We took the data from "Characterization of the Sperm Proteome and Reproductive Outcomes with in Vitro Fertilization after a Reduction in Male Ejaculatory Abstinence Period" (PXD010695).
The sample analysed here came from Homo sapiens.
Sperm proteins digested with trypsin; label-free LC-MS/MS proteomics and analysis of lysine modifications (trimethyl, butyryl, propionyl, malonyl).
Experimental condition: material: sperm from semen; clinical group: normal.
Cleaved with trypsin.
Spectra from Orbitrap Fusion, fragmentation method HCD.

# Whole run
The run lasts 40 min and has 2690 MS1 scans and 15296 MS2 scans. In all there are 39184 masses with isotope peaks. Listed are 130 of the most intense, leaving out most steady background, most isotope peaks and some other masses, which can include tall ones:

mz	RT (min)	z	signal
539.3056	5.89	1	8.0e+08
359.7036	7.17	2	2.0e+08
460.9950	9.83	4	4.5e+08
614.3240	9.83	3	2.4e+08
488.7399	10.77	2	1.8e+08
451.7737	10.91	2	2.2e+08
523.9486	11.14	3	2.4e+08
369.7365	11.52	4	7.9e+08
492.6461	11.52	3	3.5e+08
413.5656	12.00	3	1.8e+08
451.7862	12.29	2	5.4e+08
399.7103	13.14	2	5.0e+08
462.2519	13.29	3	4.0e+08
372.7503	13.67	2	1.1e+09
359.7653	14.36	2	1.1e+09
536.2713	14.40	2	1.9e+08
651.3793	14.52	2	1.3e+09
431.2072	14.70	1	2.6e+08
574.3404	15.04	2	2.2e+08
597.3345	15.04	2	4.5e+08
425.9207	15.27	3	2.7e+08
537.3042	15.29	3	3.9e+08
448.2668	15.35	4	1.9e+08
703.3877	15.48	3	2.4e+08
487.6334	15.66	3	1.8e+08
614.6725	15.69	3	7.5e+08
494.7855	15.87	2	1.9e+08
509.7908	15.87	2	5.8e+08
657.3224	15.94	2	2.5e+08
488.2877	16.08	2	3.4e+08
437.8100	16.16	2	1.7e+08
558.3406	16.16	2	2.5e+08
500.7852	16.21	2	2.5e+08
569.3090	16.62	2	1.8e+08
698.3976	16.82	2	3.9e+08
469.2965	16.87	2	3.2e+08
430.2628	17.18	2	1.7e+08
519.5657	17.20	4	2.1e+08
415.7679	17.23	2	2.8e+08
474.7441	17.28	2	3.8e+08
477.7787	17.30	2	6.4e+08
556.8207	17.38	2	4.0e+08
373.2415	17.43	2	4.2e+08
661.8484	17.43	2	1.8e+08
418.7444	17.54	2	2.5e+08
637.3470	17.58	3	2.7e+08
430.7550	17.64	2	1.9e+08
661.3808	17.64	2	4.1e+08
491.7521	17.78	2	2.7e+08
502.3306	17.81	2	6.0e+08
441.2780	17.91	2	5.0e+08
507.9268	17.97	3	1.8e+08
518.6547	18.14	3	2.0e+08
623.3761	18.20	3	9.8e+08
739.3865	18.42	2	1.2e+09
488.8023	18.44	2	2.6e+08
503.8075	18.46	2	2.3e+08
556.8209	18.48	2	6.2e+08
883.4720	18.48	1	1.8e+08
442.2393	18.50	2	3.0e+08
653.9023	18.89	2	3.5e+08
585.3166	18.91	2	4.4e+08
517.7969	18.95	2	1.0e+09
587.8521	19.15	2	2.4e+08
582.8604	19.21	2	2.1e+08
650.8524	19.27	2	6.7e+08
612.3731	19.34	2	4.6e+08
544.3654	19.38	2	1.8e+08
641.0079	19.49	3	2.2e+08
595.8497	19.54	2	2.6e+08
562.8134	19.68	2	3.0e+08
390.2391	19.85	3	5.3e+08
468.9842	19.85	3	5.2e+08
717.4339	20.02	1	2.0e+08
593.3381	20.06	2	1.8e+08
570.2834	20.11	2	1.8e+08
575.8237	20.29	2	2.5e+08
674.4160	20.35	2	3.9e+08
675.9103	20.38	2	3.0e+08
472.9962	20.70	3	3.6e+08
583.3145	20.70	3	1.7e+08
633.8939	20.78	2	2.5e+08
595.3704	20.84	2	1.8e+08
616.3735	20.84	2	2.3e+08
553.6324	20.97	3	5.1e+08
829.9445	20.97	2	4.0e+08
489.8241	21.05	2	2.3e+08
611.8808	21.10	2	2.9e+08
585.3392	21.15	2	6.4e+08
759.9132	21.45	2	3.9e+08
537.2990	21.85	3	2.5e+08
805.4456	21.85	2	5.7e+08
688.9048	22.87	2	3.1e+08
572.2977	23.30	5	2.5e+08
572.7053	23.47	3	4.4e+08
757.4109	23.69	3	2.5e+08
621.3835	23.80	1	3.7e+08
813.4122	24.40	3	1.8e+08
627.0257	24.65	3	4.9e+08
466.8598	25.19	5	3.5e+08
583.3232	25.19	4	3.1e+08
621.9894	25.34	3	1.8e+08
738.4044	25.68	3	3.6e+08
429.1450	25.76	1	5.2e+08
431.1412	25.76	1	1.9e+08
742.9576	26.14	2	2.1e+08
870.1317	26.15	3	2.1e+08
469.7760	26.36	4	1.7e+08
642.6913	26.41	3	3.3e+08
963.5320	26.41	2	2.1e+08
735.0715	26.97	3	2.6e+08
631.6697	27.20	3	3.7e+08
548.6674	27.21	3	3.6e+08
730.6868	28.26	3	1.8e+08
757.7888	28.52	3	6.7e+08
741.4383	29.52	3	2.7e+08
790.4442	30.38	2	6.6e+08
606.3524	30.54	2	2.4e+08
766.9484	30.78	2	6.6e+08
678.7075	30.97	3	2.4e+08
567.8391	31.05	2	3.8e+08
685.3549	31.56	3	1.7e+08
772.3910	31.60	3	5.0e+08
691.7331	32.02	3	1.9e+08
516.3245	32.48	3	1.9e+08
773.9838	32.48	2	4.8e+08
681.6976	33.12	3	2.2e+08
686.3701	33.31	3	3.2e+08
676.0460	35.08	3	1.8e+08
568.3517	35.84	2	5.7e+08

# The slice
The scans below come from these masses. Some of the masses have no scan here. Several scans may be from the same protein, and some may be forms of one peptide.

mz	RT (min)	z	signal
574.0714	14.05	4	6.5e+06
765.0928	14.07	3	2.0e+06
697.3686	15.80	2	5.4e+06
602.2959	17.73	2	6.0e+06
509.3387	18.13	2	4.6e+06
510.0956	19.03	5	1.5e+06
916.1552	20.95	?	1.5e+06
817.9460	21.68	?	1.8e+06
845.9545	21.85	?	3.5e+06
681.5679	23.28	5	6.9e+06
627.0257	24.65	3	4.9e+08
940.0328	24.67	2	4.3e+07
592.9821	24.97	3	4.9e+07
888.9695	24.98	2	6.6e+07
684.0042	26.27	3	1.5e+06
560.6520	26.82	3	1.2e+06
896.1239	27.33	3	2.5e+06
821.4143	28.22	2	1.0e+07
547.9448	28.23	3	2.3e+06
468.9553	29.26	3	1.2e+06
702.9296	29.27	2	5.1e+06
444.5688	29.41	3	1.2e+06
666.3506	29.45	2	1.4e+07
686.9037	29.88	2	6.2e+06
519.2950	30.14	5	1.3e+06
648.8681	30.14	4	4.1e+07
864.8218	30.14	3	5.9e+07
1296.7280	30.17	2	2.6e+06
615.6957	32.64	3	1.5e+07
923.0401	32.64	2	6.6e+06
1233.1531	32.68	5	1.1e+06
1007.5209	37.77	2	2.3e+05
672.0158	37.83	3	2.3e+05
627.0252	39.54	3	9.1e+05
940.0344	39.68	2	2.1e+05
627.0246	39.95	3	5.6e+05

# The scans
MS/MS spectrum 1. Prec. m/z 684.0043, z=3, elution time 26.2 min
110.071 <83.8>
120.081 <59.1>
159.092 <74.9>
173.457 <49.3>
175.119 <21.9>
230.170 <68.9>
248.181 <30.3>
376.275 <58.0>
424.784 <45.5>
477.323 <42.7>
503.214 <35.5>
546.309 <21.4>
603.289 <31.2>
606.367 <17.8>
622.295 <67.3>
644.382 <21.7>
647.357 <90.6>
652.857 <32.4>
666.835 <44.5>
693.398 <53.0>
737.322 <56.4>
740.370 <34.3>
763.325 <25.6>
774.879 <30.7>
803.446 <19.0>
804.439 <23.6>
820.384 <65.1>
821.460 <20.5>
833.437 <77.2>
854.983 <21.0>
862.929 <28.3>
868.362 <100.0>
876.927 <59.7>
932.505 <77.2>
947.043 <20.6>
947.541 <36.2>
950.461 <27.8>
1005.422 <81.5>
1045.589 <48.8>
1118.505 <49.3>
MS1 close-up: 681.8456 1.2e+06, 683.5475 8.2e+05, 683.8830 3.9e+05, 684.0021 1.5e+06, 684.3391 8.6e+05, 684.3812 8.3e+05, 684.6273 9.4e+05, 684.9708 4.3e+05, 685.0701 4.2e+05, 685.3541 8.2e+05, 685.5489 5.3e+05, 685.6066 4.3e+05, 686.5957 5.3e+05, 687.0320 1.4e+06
Peak annotations: y1 at 175.119; y5 at 622.295; y6 at 737.322; y7 at 868.362; y8 at 1005.422; y8^2 at 503.214; y9 at 1118.505; b3 at 546.309; b4 at 647.357; b5 at 833.437; b6 at 932.505; b7 at 1045.589; immonium H at 110.071; immonium F at 120.081; immonium W at 159.092; cleaved tag at 230.170
Ranking: {"[TMT6plex]-TTNTWVLHMDGENFR": "99%"}
Protein: Fas apoptotic inhibitory molecule 1 (FAIM, Q9NVQ4)

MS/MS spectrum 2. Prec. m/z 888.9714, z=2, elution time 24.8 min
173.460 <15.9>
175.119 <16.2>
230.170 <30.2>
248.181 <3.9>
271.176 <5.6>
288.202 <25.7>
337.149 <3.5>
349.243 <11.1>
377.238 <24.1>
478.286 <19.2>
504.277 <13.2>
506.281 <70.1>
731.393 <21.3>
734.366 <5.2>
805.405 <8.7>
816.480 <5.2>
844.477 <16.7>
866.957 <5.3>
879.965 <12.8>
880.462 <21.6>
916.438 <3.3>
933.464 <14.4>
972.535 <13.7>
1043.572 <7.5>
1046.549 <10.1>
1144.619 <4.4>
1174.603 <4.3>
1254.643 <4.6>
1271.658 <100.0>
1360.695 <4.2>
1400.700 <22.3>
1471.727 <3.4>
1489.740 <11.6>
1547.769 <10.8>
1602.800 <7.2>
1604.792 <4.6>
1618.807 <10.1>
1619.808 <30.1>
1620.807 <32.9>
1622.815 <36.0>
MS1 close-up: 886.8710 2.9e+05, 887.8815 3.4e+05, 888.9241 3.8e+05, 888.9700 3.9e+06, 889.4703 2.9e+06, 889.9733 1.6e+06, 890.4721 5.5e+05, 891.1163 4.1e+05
Peak annotations: y1 at 175.119; y2 at 288.202; y4 at 504.277; y6 at 734.366; y7 at 805.405; y8 at 933.464; y9 at 1046.549; y10 at 1174.603; y11 at 1271.658; y12 at 1400.700; b1 at 377.238; b2 at 506.281; b4 at 731.393; b5 at 844.477; b6 at 972.535; b7 at 1043.572; b8 at 1144.619; b10 at 1360.695; b11 at 1489.740; y2-NH3 at 271.176; y8-NH3 at 916.438; b11-H2O at 1471.727; a1 at 349.243; a2 at 478.286; a5 at 816.480; parent-H2O^2 at 879.965; parent-NH3^2 at 880.462; cleaved tag at 230.170
Ranking: {"[TMT6plex]-FEPQIQATESEIR": "99%"}
Protein: Glycerol kinase 2 (GK2, Q14410)

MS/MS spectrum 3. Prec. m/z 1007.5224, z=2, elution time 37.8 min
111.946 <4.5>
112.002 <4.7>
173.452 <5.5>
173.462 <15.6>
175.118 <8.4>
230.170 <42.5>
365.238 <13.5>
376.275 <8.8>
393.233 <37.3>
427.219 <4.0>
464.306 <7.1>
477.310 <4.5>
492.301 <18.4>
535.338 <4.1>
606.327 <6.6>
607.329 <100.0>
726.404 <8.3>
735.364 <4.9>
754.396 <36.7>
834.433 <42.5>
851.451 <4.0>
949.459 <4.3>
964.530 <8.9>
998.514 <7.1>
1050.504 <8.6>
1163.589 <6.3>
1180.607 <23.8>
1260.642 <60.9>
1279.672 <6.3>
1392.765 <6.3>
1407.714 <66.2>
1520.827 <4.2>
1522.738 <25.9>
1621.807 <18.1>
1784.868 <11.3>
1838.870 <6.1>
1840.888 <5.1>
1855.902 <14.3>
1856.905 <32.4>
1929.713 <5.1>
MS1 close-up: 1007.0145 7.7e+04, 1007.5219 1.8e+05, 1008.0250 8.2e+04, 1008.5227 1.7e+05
Peak annotations: y1 at 175.118; y6 at 735.364; y7 at 834.433; y8 at 949.459; y9 at 1050.504; y10 at 1163.589; y11 at 1260.642; y12 at 1407.714; y13 at 1522.738; y14 at 1621.807; b1 at 393.233; b2 at 492.301; b3 at 607.329; b4 at 754.396; b5 at 851.451; b6 at 964.530; b8 at 1180.607; b9 at 1279.672; b10 at 1392.765; b11 at 1520.827; a1 at 365.238; a2 at 464.306; a4 at 726.404; parent-H2O^2 at 998.514; internal PITD at 427.219; cleaved tag at 230.170
Ranking: {"[TMT6plex]-YVDFPITDVLQMMGR": "99%"}
Protein: Activating signal cointegrator 1 complex subunit 3 (ASCC3, Q8N3C0)

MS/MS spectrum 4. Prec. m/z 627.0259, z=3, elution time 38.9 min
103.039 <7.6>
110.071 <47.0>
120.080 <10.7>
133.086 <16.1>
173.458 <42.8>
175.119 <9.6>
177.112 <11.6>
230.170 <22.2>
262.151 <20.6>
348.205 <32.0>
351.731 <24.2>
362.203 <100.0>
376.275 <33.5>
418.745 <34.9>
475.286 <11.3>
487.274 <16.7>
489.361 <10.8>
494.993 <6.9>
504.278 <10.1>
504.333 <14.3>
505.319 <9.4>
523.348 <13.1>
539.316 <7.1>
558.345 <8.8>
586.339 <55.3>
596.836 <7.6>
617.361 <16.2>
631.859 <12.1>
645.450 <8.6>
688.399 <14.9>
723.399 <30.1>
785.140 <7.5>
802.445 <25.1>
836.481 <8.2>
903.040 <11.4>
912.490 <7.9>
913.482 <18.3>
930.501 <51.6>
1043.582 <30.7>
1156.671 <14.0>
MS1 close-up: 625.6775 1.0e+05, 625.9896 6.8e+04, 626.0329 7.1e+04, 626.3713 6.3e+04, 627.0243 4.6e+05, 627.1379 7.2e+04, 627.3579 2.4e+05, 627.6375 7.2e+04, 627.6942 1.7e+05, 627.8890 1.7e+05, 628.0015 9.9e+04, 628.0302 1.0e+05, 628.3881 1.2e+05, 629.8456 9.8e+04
Peak annotations: y1 at 175.119; y2 at 262.151; y4 at 504.278; y5 at 617.361; y6 at 688.399; y7 at 802.445; y8 at 930.501; y9 at 1043.582; y10 at 1156.671; b2 at 487.274; b3 at 586.339; b4 at 723.399; b4^2 at 362.203; b5 at 836.481; b5^2 at 418.745; b6^2 at 475.286; b7^2 at 539.316; b9^2 at 631.859; y8-H2O at 912.490; y8-NH3 at 913.482; a3 at 558.345; immonium H at 110.071; cleaved tag at 230.170
Ranking: {"[TMT6plex]-EQVHLIQNAIIESR": "99%"}
Protein: Izumo sperm-egg fusion protein 4 (IZUMO4, Q1ZYL8)

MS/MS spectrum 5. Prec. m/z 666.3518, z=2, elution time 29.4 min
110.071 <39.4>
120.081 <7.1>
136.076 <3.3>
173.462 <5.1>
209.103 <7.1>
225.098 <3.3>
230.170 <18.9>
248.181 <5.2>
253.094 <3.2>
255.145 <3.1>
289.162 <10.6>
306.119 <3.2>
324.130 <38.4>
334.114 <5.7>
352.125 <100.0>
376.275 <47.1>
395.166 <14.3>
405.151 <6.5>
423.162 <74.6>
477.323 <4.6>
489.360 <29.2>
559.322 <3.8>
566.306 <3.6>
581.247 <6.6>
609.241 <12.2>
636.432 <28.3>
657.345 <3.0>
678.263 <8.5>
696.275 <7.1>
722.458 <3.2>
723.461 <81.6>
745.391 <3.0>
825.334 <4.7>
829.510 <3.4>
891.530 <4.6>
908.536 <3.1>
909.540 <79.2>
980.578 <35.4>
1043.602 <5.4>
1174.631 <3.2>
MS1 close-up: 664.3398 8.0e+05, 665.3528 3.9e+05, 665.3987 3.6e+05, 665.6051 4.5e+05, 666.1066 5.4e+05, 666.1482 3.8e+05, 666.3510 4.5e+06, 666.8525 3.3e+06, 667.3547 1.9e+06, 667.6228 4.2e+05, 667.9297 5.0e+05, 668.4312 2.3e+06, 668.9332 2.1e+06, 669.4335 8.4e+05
Peak annotations: y1 at 376.275; y2 at 489.360; y3 at 636.432; y4 at 723.461; y5 at 909.540; y6 at 980.578; y7^2 at 559.322; b3 at 352.125; b4 at 423.162; b5 at 609.241; b6 at 696.275; y5-H2O at 891.530; b3-H2O at 334.114; b4-H2O at 405.151; b6-H2O at 678.263; b7-H2O at 825.334; a3 at 324.130; a4 at 395.166; a5 at 581.247; parent-H2O^2 at 657.345; internal HA at 209.103; internal DH-CO at 225.098; internal DH at 253.094; immonium H at 110.071; immonium F at 120.081; cleaved tag at 230.170
Ranking: {"[Acetyl]-GDHAWSFLK[TMT6plex]": "99%"}
Protein: ADP/ATP translocase 1 (SLC25A4, P12235)

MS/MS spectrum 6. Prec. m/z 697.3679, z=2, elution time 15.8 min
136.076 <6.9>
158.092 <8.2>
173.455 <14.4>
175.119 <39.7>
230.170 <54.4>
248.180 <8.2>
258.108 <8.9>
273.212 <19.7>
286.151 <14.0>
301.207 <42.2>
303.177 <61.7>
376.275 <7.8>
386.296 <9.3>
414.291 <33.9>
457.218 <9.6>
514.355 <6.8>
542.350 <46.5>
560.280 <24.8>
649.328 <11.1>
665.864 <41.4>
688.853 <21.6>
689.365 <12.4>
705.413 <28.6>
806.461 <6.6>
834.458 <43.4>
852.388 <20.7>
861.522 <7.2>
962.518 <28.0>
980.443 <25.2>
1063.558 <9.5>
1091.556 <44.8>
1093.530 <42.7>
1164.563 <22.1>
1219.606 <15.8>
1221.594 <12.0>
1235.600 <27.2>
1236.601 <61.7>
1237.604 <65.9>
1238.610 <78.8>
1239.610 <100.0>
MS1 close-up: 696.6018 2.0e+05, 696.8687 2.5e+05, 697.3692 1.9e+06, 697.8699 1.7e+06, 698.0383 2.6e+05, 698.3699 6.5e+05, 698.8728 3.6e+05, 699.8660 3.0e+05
Peak annotations: y1 at 175.119; y2 at 303.177; y4 at 560.280; y6 at 852.388; y7 at 980.443; y8 at 1093.530; b1 at 301.207; b2 at 414.291; b3 at 542.350; b4 at 705.413; b5 at 834.458; b6 at 962.518; b7 at 1091.556; b8 at 1219.606; y1-NH3 at 158.092; y2-NH3 at 286.151; a1 at 273.212; a2 at 386.296; a3 at 514.355; a5 at 806.461; a7 at 1063.558; parent-NH3^2 at 688.853; internal EQ at 258.108; immonium Y at 136.076; cleaved tag at 230.170
Ranking: {"[TMT6plex]-ALQYEQEQR": "99%"}
Protein: Oxysterol-binding protein 2 (OSBP2, Q969R2)

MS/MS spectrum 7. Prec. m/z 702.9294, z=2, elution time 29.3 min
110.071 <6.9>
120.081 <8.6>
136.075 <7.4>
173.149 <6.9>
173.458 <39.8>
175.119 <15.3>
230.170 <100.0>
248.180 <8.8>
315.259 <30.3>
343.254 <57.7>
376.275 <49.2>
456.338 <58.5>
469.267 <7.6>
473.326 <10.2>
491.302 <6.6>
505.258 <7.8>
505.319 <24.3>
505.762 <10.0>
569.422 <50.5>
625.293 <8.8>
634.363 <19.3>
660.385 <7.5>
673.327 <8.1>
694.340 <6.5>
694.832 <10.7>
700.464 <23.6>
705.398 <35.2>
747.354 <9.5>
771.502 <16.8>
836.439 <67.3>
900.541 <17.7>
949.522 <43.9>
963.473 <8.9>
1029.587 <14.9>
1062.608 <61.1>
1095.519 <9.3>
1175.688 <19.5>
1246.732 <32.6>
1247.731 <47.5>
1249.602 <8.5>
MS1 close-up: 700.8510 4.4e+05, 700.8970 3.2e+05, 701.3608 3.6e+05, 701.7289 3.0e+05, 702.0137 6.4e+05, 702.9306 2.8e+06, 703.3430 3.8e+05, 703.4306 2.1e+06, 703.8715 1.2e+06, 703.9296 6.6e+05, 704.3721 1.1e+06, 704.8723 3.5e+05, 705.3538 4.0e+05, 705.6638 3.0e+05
Peak annotations: y1 at 376.275; y2 at 505.319; y3 at 634.363; y4 at 705.398; y5 at 836.439; y6 at 949.522; y7 at 1062.608; b1 at 343.254; b2 at 456.338; b3 at 569.422; b4 at 700.464; b5 at 771.502; b6 at 900.541; b7 at 1029.587; a1 at 315.259; cleaved tag at 230.170
Ranking: {"[TMT6plex]-ILIMAEEK[TMT6plex]": "99%"}
Protein: Maestro heat-like repeat-containing protein family member 2B (MROH2B, Q7Z745)

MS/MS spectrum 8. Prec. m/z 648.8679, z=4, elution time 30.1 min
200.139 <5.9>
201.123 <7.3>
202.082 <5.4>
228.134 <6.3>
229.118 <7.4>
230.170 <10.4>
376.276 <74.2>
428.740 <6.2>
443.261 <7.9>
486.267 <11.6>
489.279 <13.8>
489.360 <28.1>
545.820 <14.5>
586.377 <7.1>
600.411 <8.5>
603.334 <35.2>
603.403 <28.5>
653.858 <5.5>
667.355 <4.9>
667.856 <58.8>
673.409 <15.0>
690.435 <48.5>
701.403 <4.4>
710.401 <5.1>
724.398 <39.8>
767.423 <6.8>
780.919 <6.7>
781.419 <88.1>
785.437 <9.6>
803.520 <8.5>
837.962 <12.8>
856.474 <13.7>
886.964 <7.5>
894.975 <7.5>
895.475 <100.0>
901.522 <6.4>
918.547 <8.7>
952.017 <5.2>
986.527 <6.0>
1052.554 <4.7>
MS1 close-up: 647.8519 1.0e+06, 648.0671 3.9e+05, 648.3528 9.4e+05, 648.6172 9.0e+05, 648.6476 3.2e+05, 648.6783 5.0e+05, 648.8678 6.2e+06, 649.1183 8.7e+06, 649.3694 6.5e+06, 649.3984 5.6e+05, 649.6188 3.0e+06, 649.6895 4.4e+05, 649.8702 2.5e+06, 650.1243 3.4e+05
Peak annotations: y1 at 376.276; y2 at 489.360; y3 at 603.403; y4 at 690.435; y5 at 803.520; y6 at 918.547; y14^3 at 701.403; b4^2 at 489.279; b5^2 at 545.820; b6^2 at 603.334; b7^2 at 667.856; b8^2 at 724.398; b9^2 at 781.419; b10^2 at 837.962; b11^2 at 895.475; b12^2 at 952.017; b14^2 at 1052.554; y3-NH3 at 586.377; y4-NH3 at 673.409; y6-NH3 at 901.522; b11-NH3^2 at 886.964; b13-H2O^2 at 986.527; internal LN-CO at 200.139; internal IS at 201.123; internal SN at 202.082; internal LN at 228.134; internal LD at 229.118; cleaved tag at 230.170
Ranking: {"[TMT6plex]-TC[Carbamidomethyl]EK[TMT6plex]LDELNIDISNIK[TMT6plex]": "99%"}
Protein: Glycerol kinase 2 (GK2, Q14410)

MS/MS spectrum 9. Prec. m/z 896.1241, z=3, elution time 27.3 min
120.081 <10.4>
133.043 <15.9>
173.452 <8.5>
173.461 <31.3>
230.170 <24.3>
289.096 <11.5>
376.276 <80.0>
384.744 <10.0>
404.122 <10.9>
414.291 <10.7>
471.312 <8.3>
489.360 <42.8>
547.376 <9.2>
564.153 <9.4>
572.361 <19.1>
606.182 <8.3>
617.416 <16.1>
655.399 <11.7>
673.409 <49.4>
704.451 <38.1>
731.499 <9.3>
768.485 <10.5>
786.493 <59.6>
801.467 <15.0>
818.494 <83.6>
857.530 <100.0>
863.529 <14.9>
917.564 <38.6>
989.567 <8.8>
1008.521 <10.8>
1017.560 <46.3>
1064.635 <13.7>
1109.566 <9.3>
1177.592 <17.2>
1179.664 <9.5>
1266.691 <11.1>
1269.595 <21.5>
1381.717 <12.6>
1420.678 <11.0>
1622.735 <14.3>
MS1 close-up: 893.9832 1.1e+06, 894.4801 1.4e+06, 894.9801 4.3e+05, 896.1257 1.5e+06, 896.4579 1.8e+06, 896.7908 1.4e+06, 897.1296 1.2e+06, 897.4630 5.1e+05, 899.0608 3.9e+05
Peak annotations: y1 at 376.276; y2 at 489.360; y3 at 617.416; y4 at 704.451; y5 at 818.494; y6 at 917.564; y7 at 1064.635; y8 at 1179.664; y9 at 1266.691; y10 at 1381.717; b2 at 414.291; b3 at 471.312; b4 at 572.361; b5 at 673.409; b6 at 786.493; b7 at 857.530; b8 at 1017.560; b9 at 1177.592; b11 at 1420.678; b13 at 1622.735; y5-NH3 at 801.467; b5-H2O at 655.399; b6-H2O at 768.485; a8 at 989.567; internal C[Carbamidomethyl]Q at 289.096; internal C[Carbamidomethyl]QD at 404.122; internal C[Carbamidomethyl]C[Carbamidomethyl]QD at 564.153; immonium F at 120.081; immonium C(cam) at 133.043; cleaved tag at 230.170
Ranking: {"[TMT6plex]-ALGTTLAC[Carbamidomethyl]C[Carbamidomethyl]QDSDFVNSQIK[TMT6plex]": "99%"}
Protein: Maestro heat-like repeat-containing protein family member 2B (MROH2B, Q7Z745)

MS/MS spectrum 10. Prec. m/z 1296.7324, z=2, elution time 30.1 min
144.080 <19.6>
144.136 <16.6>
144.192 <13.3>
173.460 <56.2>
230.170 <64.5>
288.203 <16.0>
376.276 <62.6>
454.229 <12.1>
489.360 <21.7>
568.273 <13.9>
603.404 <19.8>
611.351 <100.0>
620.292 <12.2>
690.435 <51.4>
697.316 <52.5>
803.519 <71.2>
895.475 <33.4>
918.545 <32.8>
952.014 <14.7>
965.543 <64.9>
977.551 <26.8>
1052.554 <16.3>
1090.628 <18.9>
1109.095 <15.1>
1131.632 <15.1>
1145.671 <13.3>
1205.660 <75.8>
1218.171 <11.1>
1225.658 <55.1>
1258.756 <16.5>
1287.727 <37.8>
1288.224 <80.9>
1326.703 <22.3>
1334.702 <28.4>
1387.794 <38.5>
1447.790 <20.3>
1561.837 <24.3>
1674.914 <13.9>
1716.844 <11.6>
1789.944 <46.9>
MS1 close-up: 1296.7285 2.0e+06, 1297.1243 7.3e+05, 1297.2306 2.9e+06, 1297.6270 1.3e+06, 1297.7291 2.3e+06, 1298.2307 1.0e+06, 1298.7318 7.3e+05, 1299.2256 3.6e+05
Same neutral mass as scan 8, in a different charge state and at about the same time. The peaks in common include that scan's b12^2, b14^2, y1, y2, y3, y4, y5 and y6.
Peak annotations: y1 at 376.276; y2 at 489.360; y3 at 603.404; y4 at 690.435; y5 at 803.519; y6 at 918.545; y8 at 1145.671; y9 at 1258.756; y10 at 1387.794; y15^2 at 1131.632; b3 at 620.292; b4 at 977.551; b5 at 1090.628; b6 at 1205.660; b7 at 1334.702; b8 at 1447.790; b9 at 1561.837; b10 at 1674.914; b11 at 1789.944; b11^2 at 895.475; b12^2 at 952.014; b14^2 at 1052.554; b15^2 at 1109.095; parent-H2O^2 at 1287.727; parent-NH3^2 at 1288.224; cleaved tag at 230.170
Ranking: {"[TMT6plex]-TC[Carbamidomethyl]EK[TMT6plex]LDELNIDISNIK[TMT6plex]": "99%"}
Protein: Glycerol kinase 2 (GK2, Q14410)

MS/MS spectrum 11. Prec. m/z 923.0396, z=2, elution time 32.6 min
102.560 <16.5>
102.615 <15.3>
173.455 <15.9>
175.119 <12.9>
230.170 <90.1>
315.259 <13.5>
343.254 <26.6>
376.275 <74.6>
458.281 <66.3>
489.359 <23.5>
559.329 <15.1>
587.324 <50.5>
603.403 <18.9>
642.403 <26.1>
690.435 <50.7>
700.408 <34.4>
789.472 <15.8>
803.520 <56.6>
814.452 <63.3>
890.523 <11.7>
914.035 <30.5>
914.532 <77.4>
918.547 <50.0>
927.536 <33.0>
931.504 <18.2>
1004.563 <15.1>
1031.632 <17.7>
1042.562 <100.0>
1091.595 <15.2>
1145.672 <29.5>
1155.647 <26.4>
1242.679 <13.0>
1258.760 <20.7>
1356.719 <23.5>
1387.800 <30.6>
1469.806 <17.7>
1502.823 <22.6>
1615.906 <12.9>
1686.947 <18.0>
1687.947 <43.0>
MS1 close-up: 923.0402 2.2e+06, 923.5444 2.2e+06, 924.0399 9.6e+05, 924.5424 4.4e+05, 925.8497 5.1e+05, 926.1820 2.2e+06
Relative to scan 8, the neutral mass is about 747.38 Da lighter. The peaks in common include scan 8's y1, y2, y3, y4, y5 and y6.
Peak annotations: y1 at 376.275; y2 at 489.359; y3 at 603.403; y4 at 690.435; y5 at 803.520; y6 at 918.547; y7 at 1031.632; y8 at 1145.672; y9 at 1258.760; y10 at 1387.800; y11 at 1502.823; b1 at 343.254; b2 at 458.281; b3 at 587.324; b4 at 700.408; b5 at 814.452; b6 at 927.536; b7 at 1042.562; b8 at 1155.647; b9 at 1242.679; b10 at 1356.719; b11 at 1469.806; a1 at 315.259; a3 at 559.329; parent-H2O^2 at 914.035; parent-NH3^2 at 914.532; cleaved tag at 230.170
Ranking: {"[TMT6plex]-LDELNIDISNIK[TMT6plex]": "99%"}
Protein: Glycerol kinase 2 (GK2, Q14410)

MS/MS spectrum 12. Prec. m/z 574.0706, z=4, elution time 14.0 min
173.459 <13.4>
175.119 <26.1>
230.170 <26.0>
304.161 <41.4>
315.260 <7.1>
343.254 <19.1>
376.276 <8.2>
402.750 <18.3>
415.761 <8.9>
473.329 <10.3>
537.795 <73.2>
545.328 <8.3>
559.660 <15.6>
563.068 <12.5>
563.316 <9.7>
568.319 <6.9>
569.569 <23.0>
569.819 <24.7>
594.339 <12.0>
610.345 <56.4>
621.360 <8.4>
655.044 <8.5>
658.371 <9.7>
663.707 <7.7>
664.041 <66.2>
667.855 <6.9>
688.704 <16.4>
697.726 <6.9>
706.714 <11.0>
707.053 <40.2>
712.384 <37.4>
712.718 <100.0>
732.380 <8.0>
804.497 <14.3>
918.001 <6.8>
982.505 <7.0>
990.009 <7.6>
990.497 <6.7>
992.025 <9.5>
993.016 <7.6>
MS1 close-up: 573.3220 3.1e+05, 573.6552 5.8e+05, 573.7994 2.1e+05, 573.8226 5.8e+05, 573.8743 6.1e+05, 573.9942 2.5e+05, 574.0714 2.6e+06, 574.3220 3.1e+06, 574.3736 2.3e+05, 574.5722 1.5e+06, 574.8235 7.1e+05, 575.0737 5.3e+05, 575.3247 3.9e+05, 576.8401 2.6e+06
Peak annotations: y1 at 175.119; y2 at 304.161; y8^2 at 610.345; y9^2 at 667.855; y10^2 at 732.380; b3^2 at 415.761; b5^2 at 537.795; b6^2 at 594.339; b7^2 at 658.371; b11^3 at 664.041; b12^3 at 707.053; parent-H2O^4 at 569.569; parent-NH3^4 at 569.819; cleaved tag at 230.170
Ranking: {"[TMT6plex]-NK[TMT6plex]EEDLQSTK[TMT6plex]EER": "99%"}
Protein: Endoplasmic reticulum lectin 1 (ERLEC1, Q96DZ1)

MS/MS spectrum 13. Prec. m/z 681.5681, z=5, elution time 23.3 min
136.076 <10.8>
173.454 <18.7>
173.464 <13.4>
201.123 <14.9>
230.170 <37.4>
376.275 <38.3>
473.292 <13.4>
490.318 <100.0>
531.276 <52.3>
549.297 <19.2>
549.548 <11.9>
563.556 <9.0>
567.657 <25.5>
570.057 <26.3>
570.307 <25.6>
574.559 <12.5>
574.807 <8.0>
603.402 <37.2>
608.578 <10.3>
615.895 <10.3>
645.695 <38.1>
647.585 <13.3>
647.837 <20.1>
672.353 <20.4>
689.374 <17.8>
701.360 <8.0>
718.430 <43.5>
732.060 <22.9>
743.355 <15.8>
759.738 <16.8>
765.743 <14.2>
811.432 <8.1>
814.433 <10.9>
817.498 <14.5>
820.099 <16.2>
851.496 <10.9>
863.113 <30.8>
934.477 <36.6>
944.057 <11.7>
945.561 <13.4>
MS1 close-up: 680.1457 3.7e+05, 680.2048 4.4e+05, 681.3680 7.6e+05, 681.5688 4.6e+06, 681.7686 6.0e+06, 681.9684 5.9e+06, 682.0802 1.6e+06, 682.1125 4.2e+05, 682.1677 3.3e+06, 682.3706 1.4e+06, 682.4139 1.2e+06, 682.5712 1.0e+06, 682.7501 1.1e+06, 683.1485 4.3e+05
Peak annotations: y1 at 376.275; y2 at 490.318; y3 at 603.402; y4 at 718.430; y5 at 817.498; b2 at 531.276; b4 at 743.355; b8^2 at 672.353; b9^3 at 567.657; b11^3 at 645.695; b12^3 at 689.374; b13^3 at 732.060; b14^3 at 765.743; b15^3 at 820.099; b16^3 at 863.113; b18^3 at 934.477; y2-NH3 at 473.292; immonium Y at 136.076; cleaved tag at 230.170
Ranking: {"[TMT6plex]-WDPDK[TMT6plex]AGDK[TMT6plex]PHMQTYEVDLNK[TMT6plex]": "99%"}
Protein: Succinate dehydrogenase [ubiquinone] iron-sulfur subunit, mitochondrial (SDHB, P21912)

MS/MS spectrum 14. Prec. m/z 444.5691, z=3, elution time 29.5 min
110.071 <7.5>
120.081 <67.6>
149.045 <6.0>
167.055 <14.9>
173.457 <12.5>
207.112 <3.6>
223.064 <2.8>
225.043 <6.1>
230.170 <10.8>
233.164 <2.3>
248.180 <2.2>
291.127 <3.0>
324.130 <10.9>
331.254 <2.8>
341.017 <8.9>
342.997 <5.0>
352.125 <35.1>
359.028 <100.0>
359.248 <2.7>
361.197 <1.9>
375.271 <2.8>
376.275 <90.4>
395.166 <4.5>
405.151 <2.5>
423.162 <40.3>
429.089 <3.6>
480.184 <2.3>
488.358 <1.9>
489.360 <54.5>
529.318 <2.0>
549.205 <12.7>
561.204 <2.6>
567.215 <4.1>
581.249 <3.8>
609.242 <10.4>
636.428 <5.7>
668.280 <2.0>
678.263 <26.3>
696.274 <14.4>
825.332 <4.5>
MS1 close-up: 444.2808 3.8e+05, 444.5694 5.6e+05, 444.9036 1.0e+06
Same neutral mass as scan 5, in a different charge state and at about the same time. Shared peaks include that scan's b3, b4, b5, b6, y1, y2 and y3.
Peak annotations: y1 at 376.275; y2 at 489.360; y3 at 636.428; b3 at 352.125; b4 at 423.162; b5 at 609.242; b6 at 696.274; y1-NH3 at 359.248; b4-H2O at 405.151; b6-H2O at 678.263; b7-H2O at 825.332; a3 at 324.130; a4 at 395.166; a5 at 581.249; a6 at 668.280; immonium H at 110.071; immonium F at 120.081; cleaved tag at 230.170
Ranking: {"[Acetyl]-GDHAWSFLK[TMT6plex]": "99%"}
Protein: ADP/ATP translocase 1 (SLC25A4, P12235)

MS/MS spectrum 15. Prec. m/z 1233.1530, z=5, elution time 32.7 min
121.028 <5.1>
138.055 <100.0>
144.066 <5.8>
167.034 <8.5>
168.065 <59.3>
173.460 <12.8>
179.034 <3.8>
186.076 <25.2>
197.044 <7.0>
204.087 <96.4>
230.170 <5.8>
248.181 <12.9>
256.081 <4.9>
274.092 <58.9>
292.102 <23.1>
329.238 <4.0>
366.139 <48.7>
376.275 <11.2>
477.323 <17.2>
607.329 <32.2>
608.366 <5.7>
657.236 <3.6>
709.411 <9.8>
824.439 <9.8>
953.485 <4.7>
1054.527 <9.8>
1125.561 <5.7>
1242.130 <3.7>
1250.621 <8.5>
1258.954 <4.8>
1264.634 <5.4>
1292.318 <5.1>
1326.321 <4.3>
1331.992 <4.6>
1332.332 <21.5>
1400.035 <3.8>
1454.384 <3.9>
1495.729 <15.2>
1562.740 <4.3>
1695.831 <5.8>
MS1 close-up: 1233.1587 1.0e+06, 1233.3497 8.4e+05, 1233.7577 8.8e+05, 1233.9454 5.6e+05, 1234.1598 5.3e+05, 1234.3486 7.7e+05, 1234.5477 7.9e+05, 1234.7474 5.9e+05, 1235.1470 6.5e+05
Peak annotations: nothing assigned
Ranking: none found

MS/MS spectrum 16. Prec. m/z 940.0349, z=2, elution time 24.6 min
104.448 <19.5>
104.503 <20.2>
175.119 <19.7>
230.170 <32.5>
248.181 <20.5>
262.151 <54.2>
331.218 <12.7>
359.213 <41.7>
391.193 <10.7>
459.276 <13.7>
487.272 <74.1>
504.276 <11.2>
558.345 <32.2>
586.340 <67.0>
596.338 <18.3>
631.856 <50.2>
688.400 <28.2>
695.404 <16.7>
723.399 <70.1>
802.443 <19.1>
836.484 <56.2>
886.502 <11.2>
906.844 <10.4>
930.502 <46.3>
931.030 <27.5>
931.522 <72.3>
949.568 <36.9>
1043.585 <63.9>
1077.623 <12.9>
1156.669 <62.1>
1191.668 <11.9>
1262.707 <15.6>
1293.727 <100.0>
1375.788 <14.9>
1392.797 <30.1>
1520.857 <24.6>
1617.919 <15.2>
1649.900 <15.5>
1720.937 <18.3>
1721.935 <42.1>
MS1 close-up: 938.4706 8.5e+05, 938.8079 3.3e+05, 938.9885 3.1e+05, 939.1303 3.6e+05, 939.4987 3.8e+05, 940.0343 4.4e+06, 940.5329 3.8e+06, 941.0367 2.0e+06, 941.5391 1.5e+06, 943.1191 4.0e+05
The same neutral mass as scan 4, at another charge, but 14 min earlier. Shared peaks include scan 4's y1, y2, y4, y6, y7, y8, y9 and y10.
Peak annotations: y1 at 175.119; y2 at 262.151; y3 at 391.193; y4 at 504.276; y6 at 688.400; y7 at 802.443; y8 at 930.502; y9 at 1043.585; y10 at 1156.669; y11 at 1293.727; y12 at 1392.797; y13 at 1520.857; b1 at 359.213; b2 at 487.272; b3 at 586.340; b4 at 723.399; b5 at 836.484; b6 at 949.568; b7 at 1077.623; b8 at 1191.668; b8^2 at 596.338; b9 at 1262.707; b9^2 at 631.856; b10 at 1375.788; b12 at 1617.919; a1 at 331.218; a2 at 459.276; a3 at 558.345; a4 at 695.404; parent-H2O^2 at 931.030; parent-NH3^2 at 931.522; cleaved tag at 230.170
Ranking: {"[TMT6plex]-EQVHLIQNAIIESR": "99%"}
Protein: Izumo sperm-egg fusion protein 4 (IZUMO4, Q1ZYL8)

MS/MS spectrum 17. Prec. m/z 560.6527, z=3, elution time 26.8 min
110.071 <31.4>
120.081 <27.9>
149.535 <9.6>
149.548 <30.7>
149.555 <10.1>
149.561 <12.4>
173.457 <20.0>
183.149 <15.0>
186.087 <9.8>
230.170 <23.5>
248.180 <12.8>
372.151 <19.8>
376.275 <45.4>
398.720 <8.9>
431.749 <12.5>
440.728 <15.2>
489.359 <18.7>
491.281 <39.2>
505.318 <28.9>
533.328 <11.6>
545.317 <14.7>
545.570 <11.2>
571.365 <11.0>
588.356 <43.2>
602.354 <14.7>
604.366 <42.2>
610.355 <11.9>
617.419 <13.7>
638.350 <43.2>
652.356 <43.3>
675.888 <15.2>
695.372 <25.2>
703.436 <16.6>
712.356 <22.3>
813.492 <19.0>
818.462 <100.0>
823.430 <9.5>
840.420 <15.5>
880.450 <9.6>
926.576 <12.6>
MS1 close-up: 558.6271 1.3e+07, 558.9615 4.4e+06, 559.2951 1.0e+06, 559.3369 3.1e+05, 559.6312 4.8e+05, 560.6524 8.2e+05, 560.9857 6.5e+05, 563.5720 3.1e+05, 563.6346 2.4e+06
Peak annotations: y1 at 376.275; y2 at 505.318; y3 at 652.356; y5^2 at 431.749; b3 at 533.328; b4 at 604.366; b5 at 703.436; b6 at 818.462; y3-CH4SO at 588.356; immonium F at 120.081; cleaved tag at 230.170
Ranking: {"[TMT6plex]-FVGAVDPIM[Oxidation]EK[TMT6plex]": "99%"}
Protein: Argininosuccinate lyase (ASL, P04424)

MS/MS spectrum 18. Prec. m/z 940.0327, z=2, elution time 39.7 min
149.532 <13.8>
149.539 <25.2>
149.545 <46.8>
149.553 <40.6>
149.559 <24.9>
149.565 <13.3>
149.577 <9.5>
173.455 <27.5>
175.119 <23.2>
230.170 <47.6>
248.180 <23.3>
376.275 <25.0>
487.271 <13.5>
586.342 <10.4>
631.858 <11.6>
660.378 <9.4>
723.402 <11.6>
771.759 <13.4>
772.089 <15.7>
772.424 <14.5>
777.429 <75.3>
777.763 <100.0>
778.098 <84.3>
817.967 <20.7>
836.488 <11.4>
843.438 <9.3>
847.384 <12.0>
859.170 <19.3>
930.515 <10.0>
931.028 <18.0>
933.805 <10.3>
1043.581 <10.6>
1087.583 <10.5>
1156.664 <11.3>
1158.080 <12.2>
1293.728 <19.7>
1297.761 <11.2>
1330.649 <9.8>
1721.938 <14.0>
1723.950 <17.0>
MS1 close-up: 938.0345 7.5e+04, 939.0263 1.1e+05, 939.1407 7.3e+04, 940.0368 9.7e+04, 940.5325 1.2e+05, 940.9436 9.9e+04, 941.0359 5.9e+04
Same precursor as scan 16, but 15 min later. Shared peaks include that scan's b4, b5, b9^2, y1, y8, y9, y10 and y11.
Peak annotations: y1 at 175.119; y8 at 930.515; y9 at 1043.581; y10 at 1156.664; y11 at 1293.728; b2 at 487.271; b3 at 586.342; b4 at 723.402; b5 at 836.488; b9^2 at 631.858; parent-H2O^2 at 931.028; cleaved tag at 230.170
Ranking: {"[TMT6plex]-EQVHLIQNAIIESR": "99%"}
Protein: Izumo sperm-egg fusion protein 4 (IZUMO4, Q1ZYL8)

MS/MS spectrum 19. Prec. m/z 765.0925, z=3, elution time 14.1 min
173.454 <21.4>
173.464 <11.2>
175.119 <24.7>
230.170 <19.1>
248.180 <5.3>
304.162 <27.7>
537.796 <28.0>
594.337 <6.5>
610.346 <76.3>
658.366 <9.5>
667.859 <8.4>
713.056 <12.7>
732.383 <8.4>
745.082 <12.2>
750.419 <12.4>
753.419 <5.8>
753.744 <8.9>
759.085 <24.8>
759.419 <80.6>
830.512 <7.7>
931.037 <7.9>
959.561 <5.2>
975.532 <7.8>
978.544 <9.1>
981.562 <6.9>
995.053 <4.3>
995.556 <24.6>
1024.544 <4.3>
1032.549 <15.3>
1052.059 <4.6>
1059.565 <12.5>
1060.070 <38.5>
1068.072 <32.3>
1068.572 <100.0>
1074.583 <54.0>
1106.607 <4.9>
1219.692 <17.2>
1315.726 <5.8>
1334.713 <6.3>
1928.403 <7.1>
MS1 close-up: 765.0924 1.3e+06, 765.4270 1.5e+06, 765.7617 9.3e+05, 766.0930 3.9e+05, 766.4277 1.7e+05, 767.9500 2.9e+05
The same neutral mass as scan 12, at another charge and at about the same time. The peaks in common include that scan's b5^2, b6^2, b7^2, y1, y2, y8^2, y9^2 and y10^2.
Peak annotations: y1 at 175.119; y2 at 304.162; y6 at 978.544; y7 at 1106.607; y8 at 1219.692; y8^2 at 610.346; y9 at 1334.713; y9^2 at 667.859; y10^2 at 732.383; y12^2 at 975.532; b3 at 830.512; b4 at 959.561; b5 at 1074.583; b5^2 at 537.796; b6^2 at 594.337; b7 at 1315.726; b7^2 at 658.366; b10^2 at 931.037; b11^2 at 995.556; b12^2 at 1060.070; parent-H2O^3 at 759.085; parent-NH3^3 at 759.419; cleaved tag at 230.170
Ranking: {"[TMT6plex]-NK[TMT6plex]EEDLQSTK[TMT6plex]EER": "99%"}
Protein: Endoplasmic reticulum lectin 1 (ERLEC1, Q96DZ1)

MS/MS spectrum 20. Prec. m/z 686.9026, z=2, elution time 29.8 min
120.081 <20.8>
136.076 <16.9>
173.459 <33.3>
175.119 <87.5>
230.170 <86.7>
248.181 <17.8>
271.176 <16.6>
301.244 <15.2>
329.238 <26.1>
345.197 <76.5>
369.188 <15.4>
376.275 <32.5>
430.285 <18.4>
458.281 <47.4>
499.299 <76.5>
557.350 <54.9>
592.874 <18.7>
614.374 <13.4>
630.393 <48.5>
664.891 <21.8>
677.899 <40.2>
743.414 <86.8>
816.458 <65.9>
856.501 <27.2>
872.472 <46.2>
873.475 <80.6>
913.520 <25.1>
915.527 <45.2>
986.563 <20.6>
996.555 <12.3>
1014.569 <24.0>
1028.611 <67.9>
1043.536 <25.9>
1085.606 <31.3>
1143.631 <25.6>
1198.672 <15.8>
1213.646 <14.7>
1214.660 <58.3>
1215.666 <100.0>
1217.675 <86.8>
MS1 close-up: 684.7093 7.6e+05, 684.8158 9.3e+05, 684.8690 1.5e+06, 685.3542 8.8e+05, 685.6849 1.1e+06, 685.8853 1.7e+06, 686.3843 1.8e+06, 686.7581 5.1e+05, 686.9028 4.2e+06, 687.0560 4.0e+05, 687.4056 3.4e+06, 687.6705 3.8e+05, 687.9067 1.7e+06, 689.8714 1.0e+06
Peak annotations: y1 at 175.119; y6 at 630.393; y8 at 816.458; y9 at 915.527; y10 at 1028.611; b1 at 345.197; b2 at 458.281; b3 at 557.350; b4 at 614.374; b5 at 743.414; b6 at 856.501; b7 at 913.520; b8 at 1014.569; b9 at 1085.606; y2-NH3 at 271.176; y5-H2O at 499.299; b8-H2O at 996.555; a2 at 430.285; parent-H2O^2 at 677.899; cleaved tag at 230.170
Ranking: {"[TMT6plex]-DLVGELGTALR": "99%"}
Protein: Tissue alpha-L-fucosidase (FUCA1, P04066)

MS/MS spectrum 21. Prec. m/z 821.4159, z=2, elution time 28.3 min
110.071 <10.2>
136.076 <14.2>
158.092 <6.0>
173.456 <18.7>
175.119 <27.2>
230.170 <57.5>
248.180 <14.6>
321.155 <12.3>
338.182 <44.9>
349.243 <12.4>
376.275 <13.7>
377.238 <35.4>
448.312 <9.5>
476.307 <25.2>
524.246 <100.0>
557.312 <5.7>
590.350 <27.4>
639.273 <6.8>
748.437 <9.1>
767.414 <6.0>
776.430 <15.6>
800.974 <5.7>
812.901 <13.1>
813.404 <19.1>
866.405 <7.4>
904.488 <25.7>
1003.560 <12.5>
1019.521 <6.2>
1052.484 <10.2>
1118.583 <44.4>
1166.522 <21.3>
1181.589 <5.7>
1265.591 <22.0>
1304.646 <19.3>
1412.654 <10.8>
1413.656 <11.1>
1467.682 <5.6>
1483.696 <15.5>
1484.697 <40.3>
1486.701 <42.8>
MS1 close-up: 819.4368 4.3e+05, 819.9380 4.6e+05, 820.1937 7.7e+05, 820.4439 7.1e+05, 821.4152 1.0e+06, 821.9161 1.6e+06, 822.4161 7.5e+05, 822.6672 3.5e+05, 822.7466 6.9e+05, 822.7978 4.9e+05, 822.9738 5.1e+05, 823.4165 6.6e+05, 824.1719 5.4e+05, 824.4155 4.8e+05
Peak annotations: y1 at 175.119; y2 at 338.182; y4 at 524.246; y5 at 639.273; y7 at 866.405; y8 at 1052.484; y9 at 1166.522; y10 at 1265.591; b1 at 377.238; b2 at 476.307; b3 at 590.350; b4 at 776.430; b5 at 904.488; b6 at 1003.560; b7 at 1118.583; b9 at 1304.646; y1-NH3 at 158.092; y2-NH3 at 321.155; a1 at 349.243; a2 at 448.312; a4 at 748.437; parent-NH3^2 at 812.901; immonium Y at 136.076; cleaved tag at 230.170; parent-NH3^2 13C at 813.404
Ranking: {"[TMT6plex]-FVNWQVDGEYR": "99%"}
Protein: Mitochondrial import receptor subunit TOM40 homolog (TOMM40, O96008)

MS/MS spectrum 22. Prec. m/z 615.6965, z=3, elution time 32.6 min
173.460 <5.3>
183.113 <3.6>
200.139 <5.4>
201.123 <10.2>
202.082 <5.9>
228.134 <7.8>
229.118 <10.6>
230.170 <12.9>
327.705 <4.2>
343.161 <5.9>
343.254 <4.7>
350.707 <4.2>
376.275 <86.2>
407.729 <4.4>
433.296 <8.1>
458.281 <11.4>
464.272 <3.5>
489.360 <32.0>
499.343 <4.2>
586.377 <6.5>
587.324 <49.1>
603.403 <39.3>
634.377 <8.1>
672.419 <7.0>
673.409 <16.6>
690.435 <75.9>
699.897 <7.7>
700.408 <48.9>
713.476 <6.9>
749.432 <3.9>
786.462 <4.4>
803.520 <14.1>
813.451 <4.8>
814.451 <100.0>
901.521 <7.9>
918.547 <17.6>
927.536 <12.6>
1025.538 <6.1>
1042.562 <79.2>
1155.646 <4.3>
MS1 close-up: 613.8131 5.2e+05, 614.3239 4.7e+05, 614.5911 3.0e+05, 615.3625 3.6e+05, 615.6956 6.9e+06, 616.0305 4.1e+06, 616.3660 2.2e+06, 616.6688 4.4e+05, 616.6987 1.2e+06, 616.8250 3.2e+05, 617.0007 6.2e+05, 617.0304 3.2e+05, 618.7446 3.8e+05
The same neutral mass as scan 11, in a different charge state and at about the same time. Recurring here: scan 11's b7, b8, y1, y2, y3, y4, y5 and y6.
Peak annotations: y1 at 376.275; y2 at 489.360; y3 at 603.403; y4 at 690.435; y5 at 803.520; y6 at 918.547; b1 at 343.254; b2 at 458.281; b3 at 587.324; b4 at 700.408; b5 at 814.451; b6 at 927.536; b7 at 1042.562; b8 at 1155.646; y3-NH3 at 586.377; y4-H2O at 672.419; y4-NH3 at 673.409; y6-NH3 at 901.521; b7-NH3 at 1025.538; internal IS-H2O at 183.113; internal LN-CO at 200.139; internal IS at 201.123; internal SN at 202.082; internal LN at 228.134; internal ID at 229.118; internal NID at 343.161; cleaved tag at 230.170
Ranking: {"[TMT6plex]-LDELNIDISNIK[TMT6plex]": "99%"}
Protein: Glycerol kinase 2 (GK2, Q14410)

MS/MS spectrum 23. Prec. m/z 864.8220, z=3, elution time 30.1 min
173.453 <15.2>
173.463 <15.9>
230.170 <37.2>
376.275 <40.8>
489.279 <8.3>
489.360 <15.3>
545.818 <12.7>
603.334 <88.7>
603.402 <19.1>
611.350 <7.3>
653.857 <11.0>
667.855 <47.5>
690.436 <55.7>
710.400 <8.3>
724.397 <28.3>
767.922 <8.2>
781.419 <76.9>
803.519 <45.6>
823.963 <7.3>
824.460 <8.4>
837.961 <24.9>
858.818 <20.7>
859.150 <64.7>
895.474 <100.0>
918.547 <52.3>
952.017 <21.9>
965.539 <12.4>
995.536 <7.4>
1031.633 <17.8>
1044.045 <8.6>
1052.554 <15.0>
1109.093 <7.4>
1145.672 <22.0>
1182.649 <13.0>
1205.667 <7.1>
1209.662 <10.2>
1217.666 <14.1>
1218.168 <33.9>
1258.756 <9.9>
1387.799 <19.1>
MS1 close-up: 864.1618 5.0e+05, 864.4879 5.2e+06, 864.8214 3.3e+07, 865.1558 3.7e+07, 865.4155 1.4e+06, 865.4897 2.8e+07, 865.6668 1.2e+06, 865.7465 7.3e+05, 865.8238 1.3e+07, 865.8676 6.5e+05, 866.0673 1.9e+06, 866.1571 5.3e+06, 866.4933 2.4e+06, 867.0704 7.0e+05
The same neutral mass as scan 8, at another charge and at about the same time. Shared peaks include that scan's b12^2, b14^2, y1, y2, y3, y4, y5 and y6.
Peak annotations: y1 at 376.275; y2 at 489.360; y3 at 603.402; y4 at 690.436; y5 at 803.519; y6 at 918.547; y7 at 1031.633; y8 at 1145.672; y9 at 1258.756; y10 at 1387.799; b4^2 at 489.279; b5^2 at 545.818; b6 at 1205.667; b6^2 at 603.334; b7^2 at 667.855; b8^2 at 724.397; b9^2 at 781.419; b10^2 at 837.961; b11^2 at 895.474; b12^2 at 952.017; b13^2 at 995.536; b14^2 at 1052.554; b15^2 at 1109.093; b14-NH3^2 at 1044.045; parent-H2O^3 at 858.818; parent-NH3^3 at 859.150; cleaved tag at 230.170
Ranking: {"[TMT6plex]-TC[Carbamidomethyl]EK[TMT6plex]LDELNIDISNIK[TMT6plex]": "99%"}
Protein: Glycerol kinase 2 (GK2, Q14410)

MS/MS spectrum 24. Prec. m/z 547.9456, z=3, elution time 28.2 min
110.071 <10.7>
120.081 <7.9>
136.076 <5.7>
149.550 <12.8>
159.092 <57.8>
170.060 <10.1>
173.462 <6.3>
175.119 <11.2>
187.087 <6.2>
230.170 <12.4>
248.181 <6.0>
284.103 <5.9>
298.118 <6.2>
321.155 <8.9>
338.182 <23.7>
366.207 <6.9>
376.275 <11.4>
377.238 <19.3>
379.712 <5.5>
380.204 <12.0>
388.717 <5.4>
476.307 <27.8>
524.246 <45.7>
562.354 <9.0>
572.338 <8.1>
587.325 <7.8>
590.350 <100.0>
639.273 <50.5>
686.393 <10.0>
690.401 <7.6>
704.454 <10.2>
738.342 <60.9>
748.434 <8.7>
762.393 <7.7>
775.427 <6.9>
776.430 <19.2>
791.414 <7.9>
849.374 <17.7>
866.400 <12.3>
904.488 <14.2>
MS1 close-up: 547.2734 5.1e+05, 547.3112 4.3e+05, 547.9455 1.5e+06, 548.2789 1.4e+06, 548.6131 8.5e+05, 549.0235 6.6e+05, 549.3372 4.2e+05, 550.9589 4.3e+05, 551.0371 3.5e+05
The same neutral mass as scan 21, in a different charge state and at about the same time. Shared peaks include scan 21's b3, b4, b5, y1, y2, y4, y5 and y7.
Peak annotations: y1 at 175.119; y2 at 338.182; y4 at 524.246; y5 at 639.273; y6 at 738.342; y7 at 866.400; b1 at 377.238; b2 at 476.307; b3 at 590.350; b4 at 776.430; b5 at 904.488; y2-NH3 at 321.155; y7-NH3 at 849.374; b3-H2O at 572.338; a3 at 562.354; a4 at 748.434; immonium F at 120.081; immonium Y at 136.076; immonium W at 159.092; cleaved tag at 230.170
Ranking: {"[TMT6plex]-FVNWQVDGEYR": "99%"}
Protein: Mitochondrial import receptor subunit TOM40 homolog (TOMM40, O96008)

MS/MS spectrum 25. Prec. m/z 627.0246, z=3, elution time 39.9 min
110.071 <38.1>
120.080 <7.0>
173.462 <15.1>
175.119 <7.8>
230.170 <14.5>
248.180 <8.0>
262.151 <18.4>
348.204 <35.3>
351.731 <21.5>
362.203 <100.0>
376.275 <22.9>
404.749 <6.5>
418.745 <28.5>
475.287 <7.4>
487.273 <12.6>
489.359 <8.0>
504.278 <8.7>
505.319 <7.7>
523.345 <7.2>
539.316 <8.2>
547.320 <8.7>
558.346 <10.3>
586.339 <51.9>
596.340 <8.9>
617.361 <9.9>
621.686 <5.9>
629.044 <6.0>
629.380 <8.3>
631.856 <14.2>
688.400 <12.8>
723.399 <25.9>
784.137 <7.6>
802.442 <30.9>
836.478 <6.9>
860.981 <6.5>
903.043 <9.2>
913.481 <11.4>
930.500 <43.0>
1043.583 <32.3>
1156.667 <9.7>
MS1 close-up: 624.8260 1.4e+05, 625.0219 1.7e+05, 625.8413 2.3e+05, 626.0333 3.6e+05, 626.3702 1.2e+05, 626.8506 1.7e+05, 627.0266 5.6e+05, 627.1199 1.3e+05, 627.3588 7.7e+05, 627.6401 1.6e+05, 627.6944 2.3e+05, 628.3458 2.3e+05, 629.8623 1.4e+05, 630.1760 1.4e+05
Same neutral mass as scan 18, at another charge and at about the same time. The peaks in common include scan 18's b3, b4, b5, b9^2, y1, y8, y9 and y10.
Peak annotations: y1 at 175.119; y2 at 262.151; y4 at 504.278; y5 at 617.361; y6 at 688.400; y7 at 802.442; y8 at 930.500; y9 at 1043.583; y10 at 1156.667; b2 at 487.273; b3 at 586.339; b4 at 723.399; b4^2 at 362.203; b5 at 836.478; b5^2 at 418.745; b6^2 at 475.287; b7^2 at 539.316; b8^2 at 596.340; b9^2 at 631.856; y8-NH3 at 913.481; a3 at 558.346; immonium H at 110.071; cleaved tag at 230.170
Ranking: {"[TMT6plex]-EQVHLIQNAIIESR": "99%"}
Protein: Izumo sperm-egg fusion protein 4 (IZUMO4, Q1ZYL8)

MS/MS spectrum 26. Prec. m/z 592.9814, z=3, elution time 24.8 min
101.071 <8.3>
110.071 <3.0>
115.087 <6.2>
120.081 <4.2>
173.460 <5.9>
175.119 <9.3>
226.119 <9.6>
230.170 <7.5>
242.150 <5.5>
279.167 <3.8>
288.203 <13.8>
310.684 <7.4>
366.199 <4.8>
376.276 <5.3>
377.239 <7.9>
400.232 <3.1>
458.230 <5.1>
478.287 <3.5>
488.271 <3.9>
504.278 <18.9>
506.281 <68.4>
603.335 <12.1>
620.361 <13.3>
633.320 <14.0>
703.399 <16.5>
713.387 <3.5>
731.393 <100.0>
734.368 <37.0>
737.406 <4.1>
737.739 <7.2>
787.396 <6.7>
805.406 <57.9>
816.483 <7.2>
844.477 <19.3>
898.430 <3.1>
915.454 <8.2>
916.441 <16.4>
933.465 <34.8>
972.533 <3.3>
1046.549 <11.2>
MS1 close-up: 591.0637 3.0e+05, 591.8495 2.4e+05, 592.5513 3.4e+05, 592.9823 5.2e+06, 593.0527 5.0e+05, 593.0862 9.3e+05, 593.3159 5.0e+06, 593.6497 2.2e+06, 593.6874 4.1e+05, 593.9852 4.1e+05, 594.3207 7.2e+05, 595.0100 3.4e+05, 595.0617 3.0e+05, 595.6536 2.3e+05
The same neutral mass as scan 2, at another charge and at about the same time. Recurring here: scan 2's b6, y1, y2, y4, y6, y7, y8 and y9.
Peak annotations: y1 at 175.119; y2 at 288.203; y4 at 504.278; y5 at 633.320; y6 at 734.368; y7 at 805.406; y8 at 933.465; y9 at 1046.549; b1 at 377.239; b2 at 506.281; b3 at 603.335; b4 at 731.393; b5 at 844.477; b6 at 972.533; y7-H2O at 787.396; y8-H2O at 915.454; y8-NH3 at 916.441; y8-H2O^2 at 458.230; b2-H2O at 488.271; b4-H2O at 713.387; a2 at 478.287; a4 at 703.399; a5 at 816.483; internal PQ at 226.119; internal QI at 242.150; immonium Q at 101.071; immonium F at 120.081; cleaved tag at 230.170
Ranking: {"[TMT6plex]-FEPQIQATESEIR": "99%"}
Protein: Glycerol kinase 2 (GK2, Q14410)

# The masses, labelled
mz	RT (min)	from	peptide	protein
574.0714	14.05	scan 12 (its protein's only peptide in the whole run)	[TMT6plex]-NK[TMT6plex]EEDLQSTK[TMT6plex]EER	ERLEC1 (rests on one peptide)
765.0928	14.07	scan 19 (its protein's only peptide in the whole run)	[TMT6plex]-NK[TMT6plex]EEDLQSTK[TMT6plex]EER	ERLEC1 (rests on one peptide)
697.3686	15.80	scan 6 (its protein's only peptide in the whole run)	[TMT6plex]-ALQYEQEQR	OSBP2 (rests on one peptide)
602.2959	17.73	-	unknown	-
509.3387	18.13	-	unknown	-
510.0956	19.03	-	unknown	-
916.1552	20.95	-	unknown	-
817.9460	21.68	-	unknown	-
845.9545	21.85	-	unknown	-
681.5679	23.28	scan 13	[TMT6plex]-WDPDK[TMT6plex]AGDK[TMT6plex]PHMQTYEVDLNK[TMT6plex]	SDHB
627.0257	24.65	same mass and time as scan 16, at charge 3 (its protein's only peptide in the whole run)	[TMT6plex]-EQVHLIQNAIIESR	IZUMO4 (rests on one peptide)
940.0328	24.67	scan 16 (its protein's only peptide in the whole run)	[TMT6plex]-EQVHLIQNAIIESR	IZUMO4 (rests on one peptide)
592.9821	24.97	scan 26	[TMT6plex]-FEPQIQATESEIR	GK2
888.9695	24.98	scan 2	[TMT6plex]-FEPQIQATESEIR	GK2
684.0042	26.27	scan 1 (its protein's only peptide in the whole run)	[TMT6plex]-TTNTWVLHMDGENFR	FAIM (rests on one peptide)
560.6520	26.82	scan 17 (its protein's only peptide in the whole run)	[TMT6plex]-FVGAVDPIM[Oxidation]EK[TMT6plex]	ASL (rests on one peptide)
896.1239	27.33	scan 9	[TMT6plex]-ALGTTLAC[Carbamidomethyl]C[Carbamidomethyl]QDSDFVNSQIK[TMT6plex]	MROH2B
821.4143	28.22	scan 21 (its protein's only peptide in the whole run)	[TMT6plex]-FVNWQVDGEYR	TOMM40 (rests on one peptide)
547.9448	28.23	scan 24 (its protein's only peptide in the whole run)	[TMT6plex]-FVNWQVDGEYR	TOMM40 (rests on one peptide)
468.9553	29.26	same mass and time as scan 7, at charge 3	[TMT6plex]-ILIMAEEK[TMT6plex]	MROH2B
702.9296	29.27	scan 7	[TMT6plex]-ILIMAEEK[TMT6plex]	MROH2B
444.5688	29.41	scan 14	[Acetyl]-GDHAWSFLK[TMT6plex]	SLC25A4
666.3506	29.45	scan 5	[Acetyl]-GDHAWSFLK[TMT6plex]	SLC25A4
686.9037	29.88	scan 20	[TMT6plex]-DLVGELGTALR	FUCA1
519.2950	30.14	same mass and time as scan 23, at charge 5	[TMT6plex]-TC[Carbamidomethyl]EK[TMT6plex]LDELNIDISNIK[TMT6plex]	GK2
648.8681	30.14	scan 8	[TMT6plex]-TC[Carbamidomethyl]EK[TMT6plex]LDELNIDISNIK[TMT6plex]	GK2
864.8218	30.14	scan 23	[TMT6plex]-TC[Carbamidomethyl]EK[TMT6plex]LDELNIDISNIK[TMT6plex]	GK2
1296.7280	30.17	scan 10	[TMT6plex]-TC[Carbamidomethyl]EK[TMT6plex]LDELNIDISNIK[TMT6plex]	GK2
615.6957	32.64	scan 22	[TMT6plex]-LDELNIDISNIK[TMT6plex]	GK2
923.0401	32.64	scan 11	[TMT6plex]-LDELNIDISNIK[TMT6plex]	GK2
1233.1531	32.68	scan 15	unknown	-
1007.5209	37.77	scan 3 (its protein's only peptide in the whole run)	[TMT6plex]-YVDFPITDVLQMMGR	ASCC3 (rests on one peptide)
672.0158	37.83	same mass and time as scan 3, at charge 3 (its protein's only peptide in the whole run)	[TMT6plex]-YVDFPITDVLQMMGR	ASCC3 (rests on one peptide)
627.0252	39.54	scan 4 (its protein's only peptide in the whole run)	[TMT6plex]-EQVHLIQNAIIESR	IZUMO4 (rests on one peptide)
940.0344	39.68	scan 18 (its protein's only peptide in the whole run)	[TMT6plex]-EQVHLIQNAIIESR	IZUMO4 (rests on one peptide)
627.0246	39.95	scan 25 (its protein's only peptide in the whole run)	[TMT6plex]-EQVHLIQNAIIESR	IZUMO4 (rests on one peptide)

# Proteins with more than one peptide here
- Scans 2, 8, 10, 11, 22, 23 and 26: 3 peptides of Glycerol kinase 2 (GK2, Q14410). These scans cover residues 71-86 and 487-499 of its 553 residues.
- Scans 7 and 9: 2 peptides of Maestro heat-like repeat-containing protein family member 2B (MROH2B, Q7Z745). These scans cover residues 476-483 and 618-637 of its 1585 residues.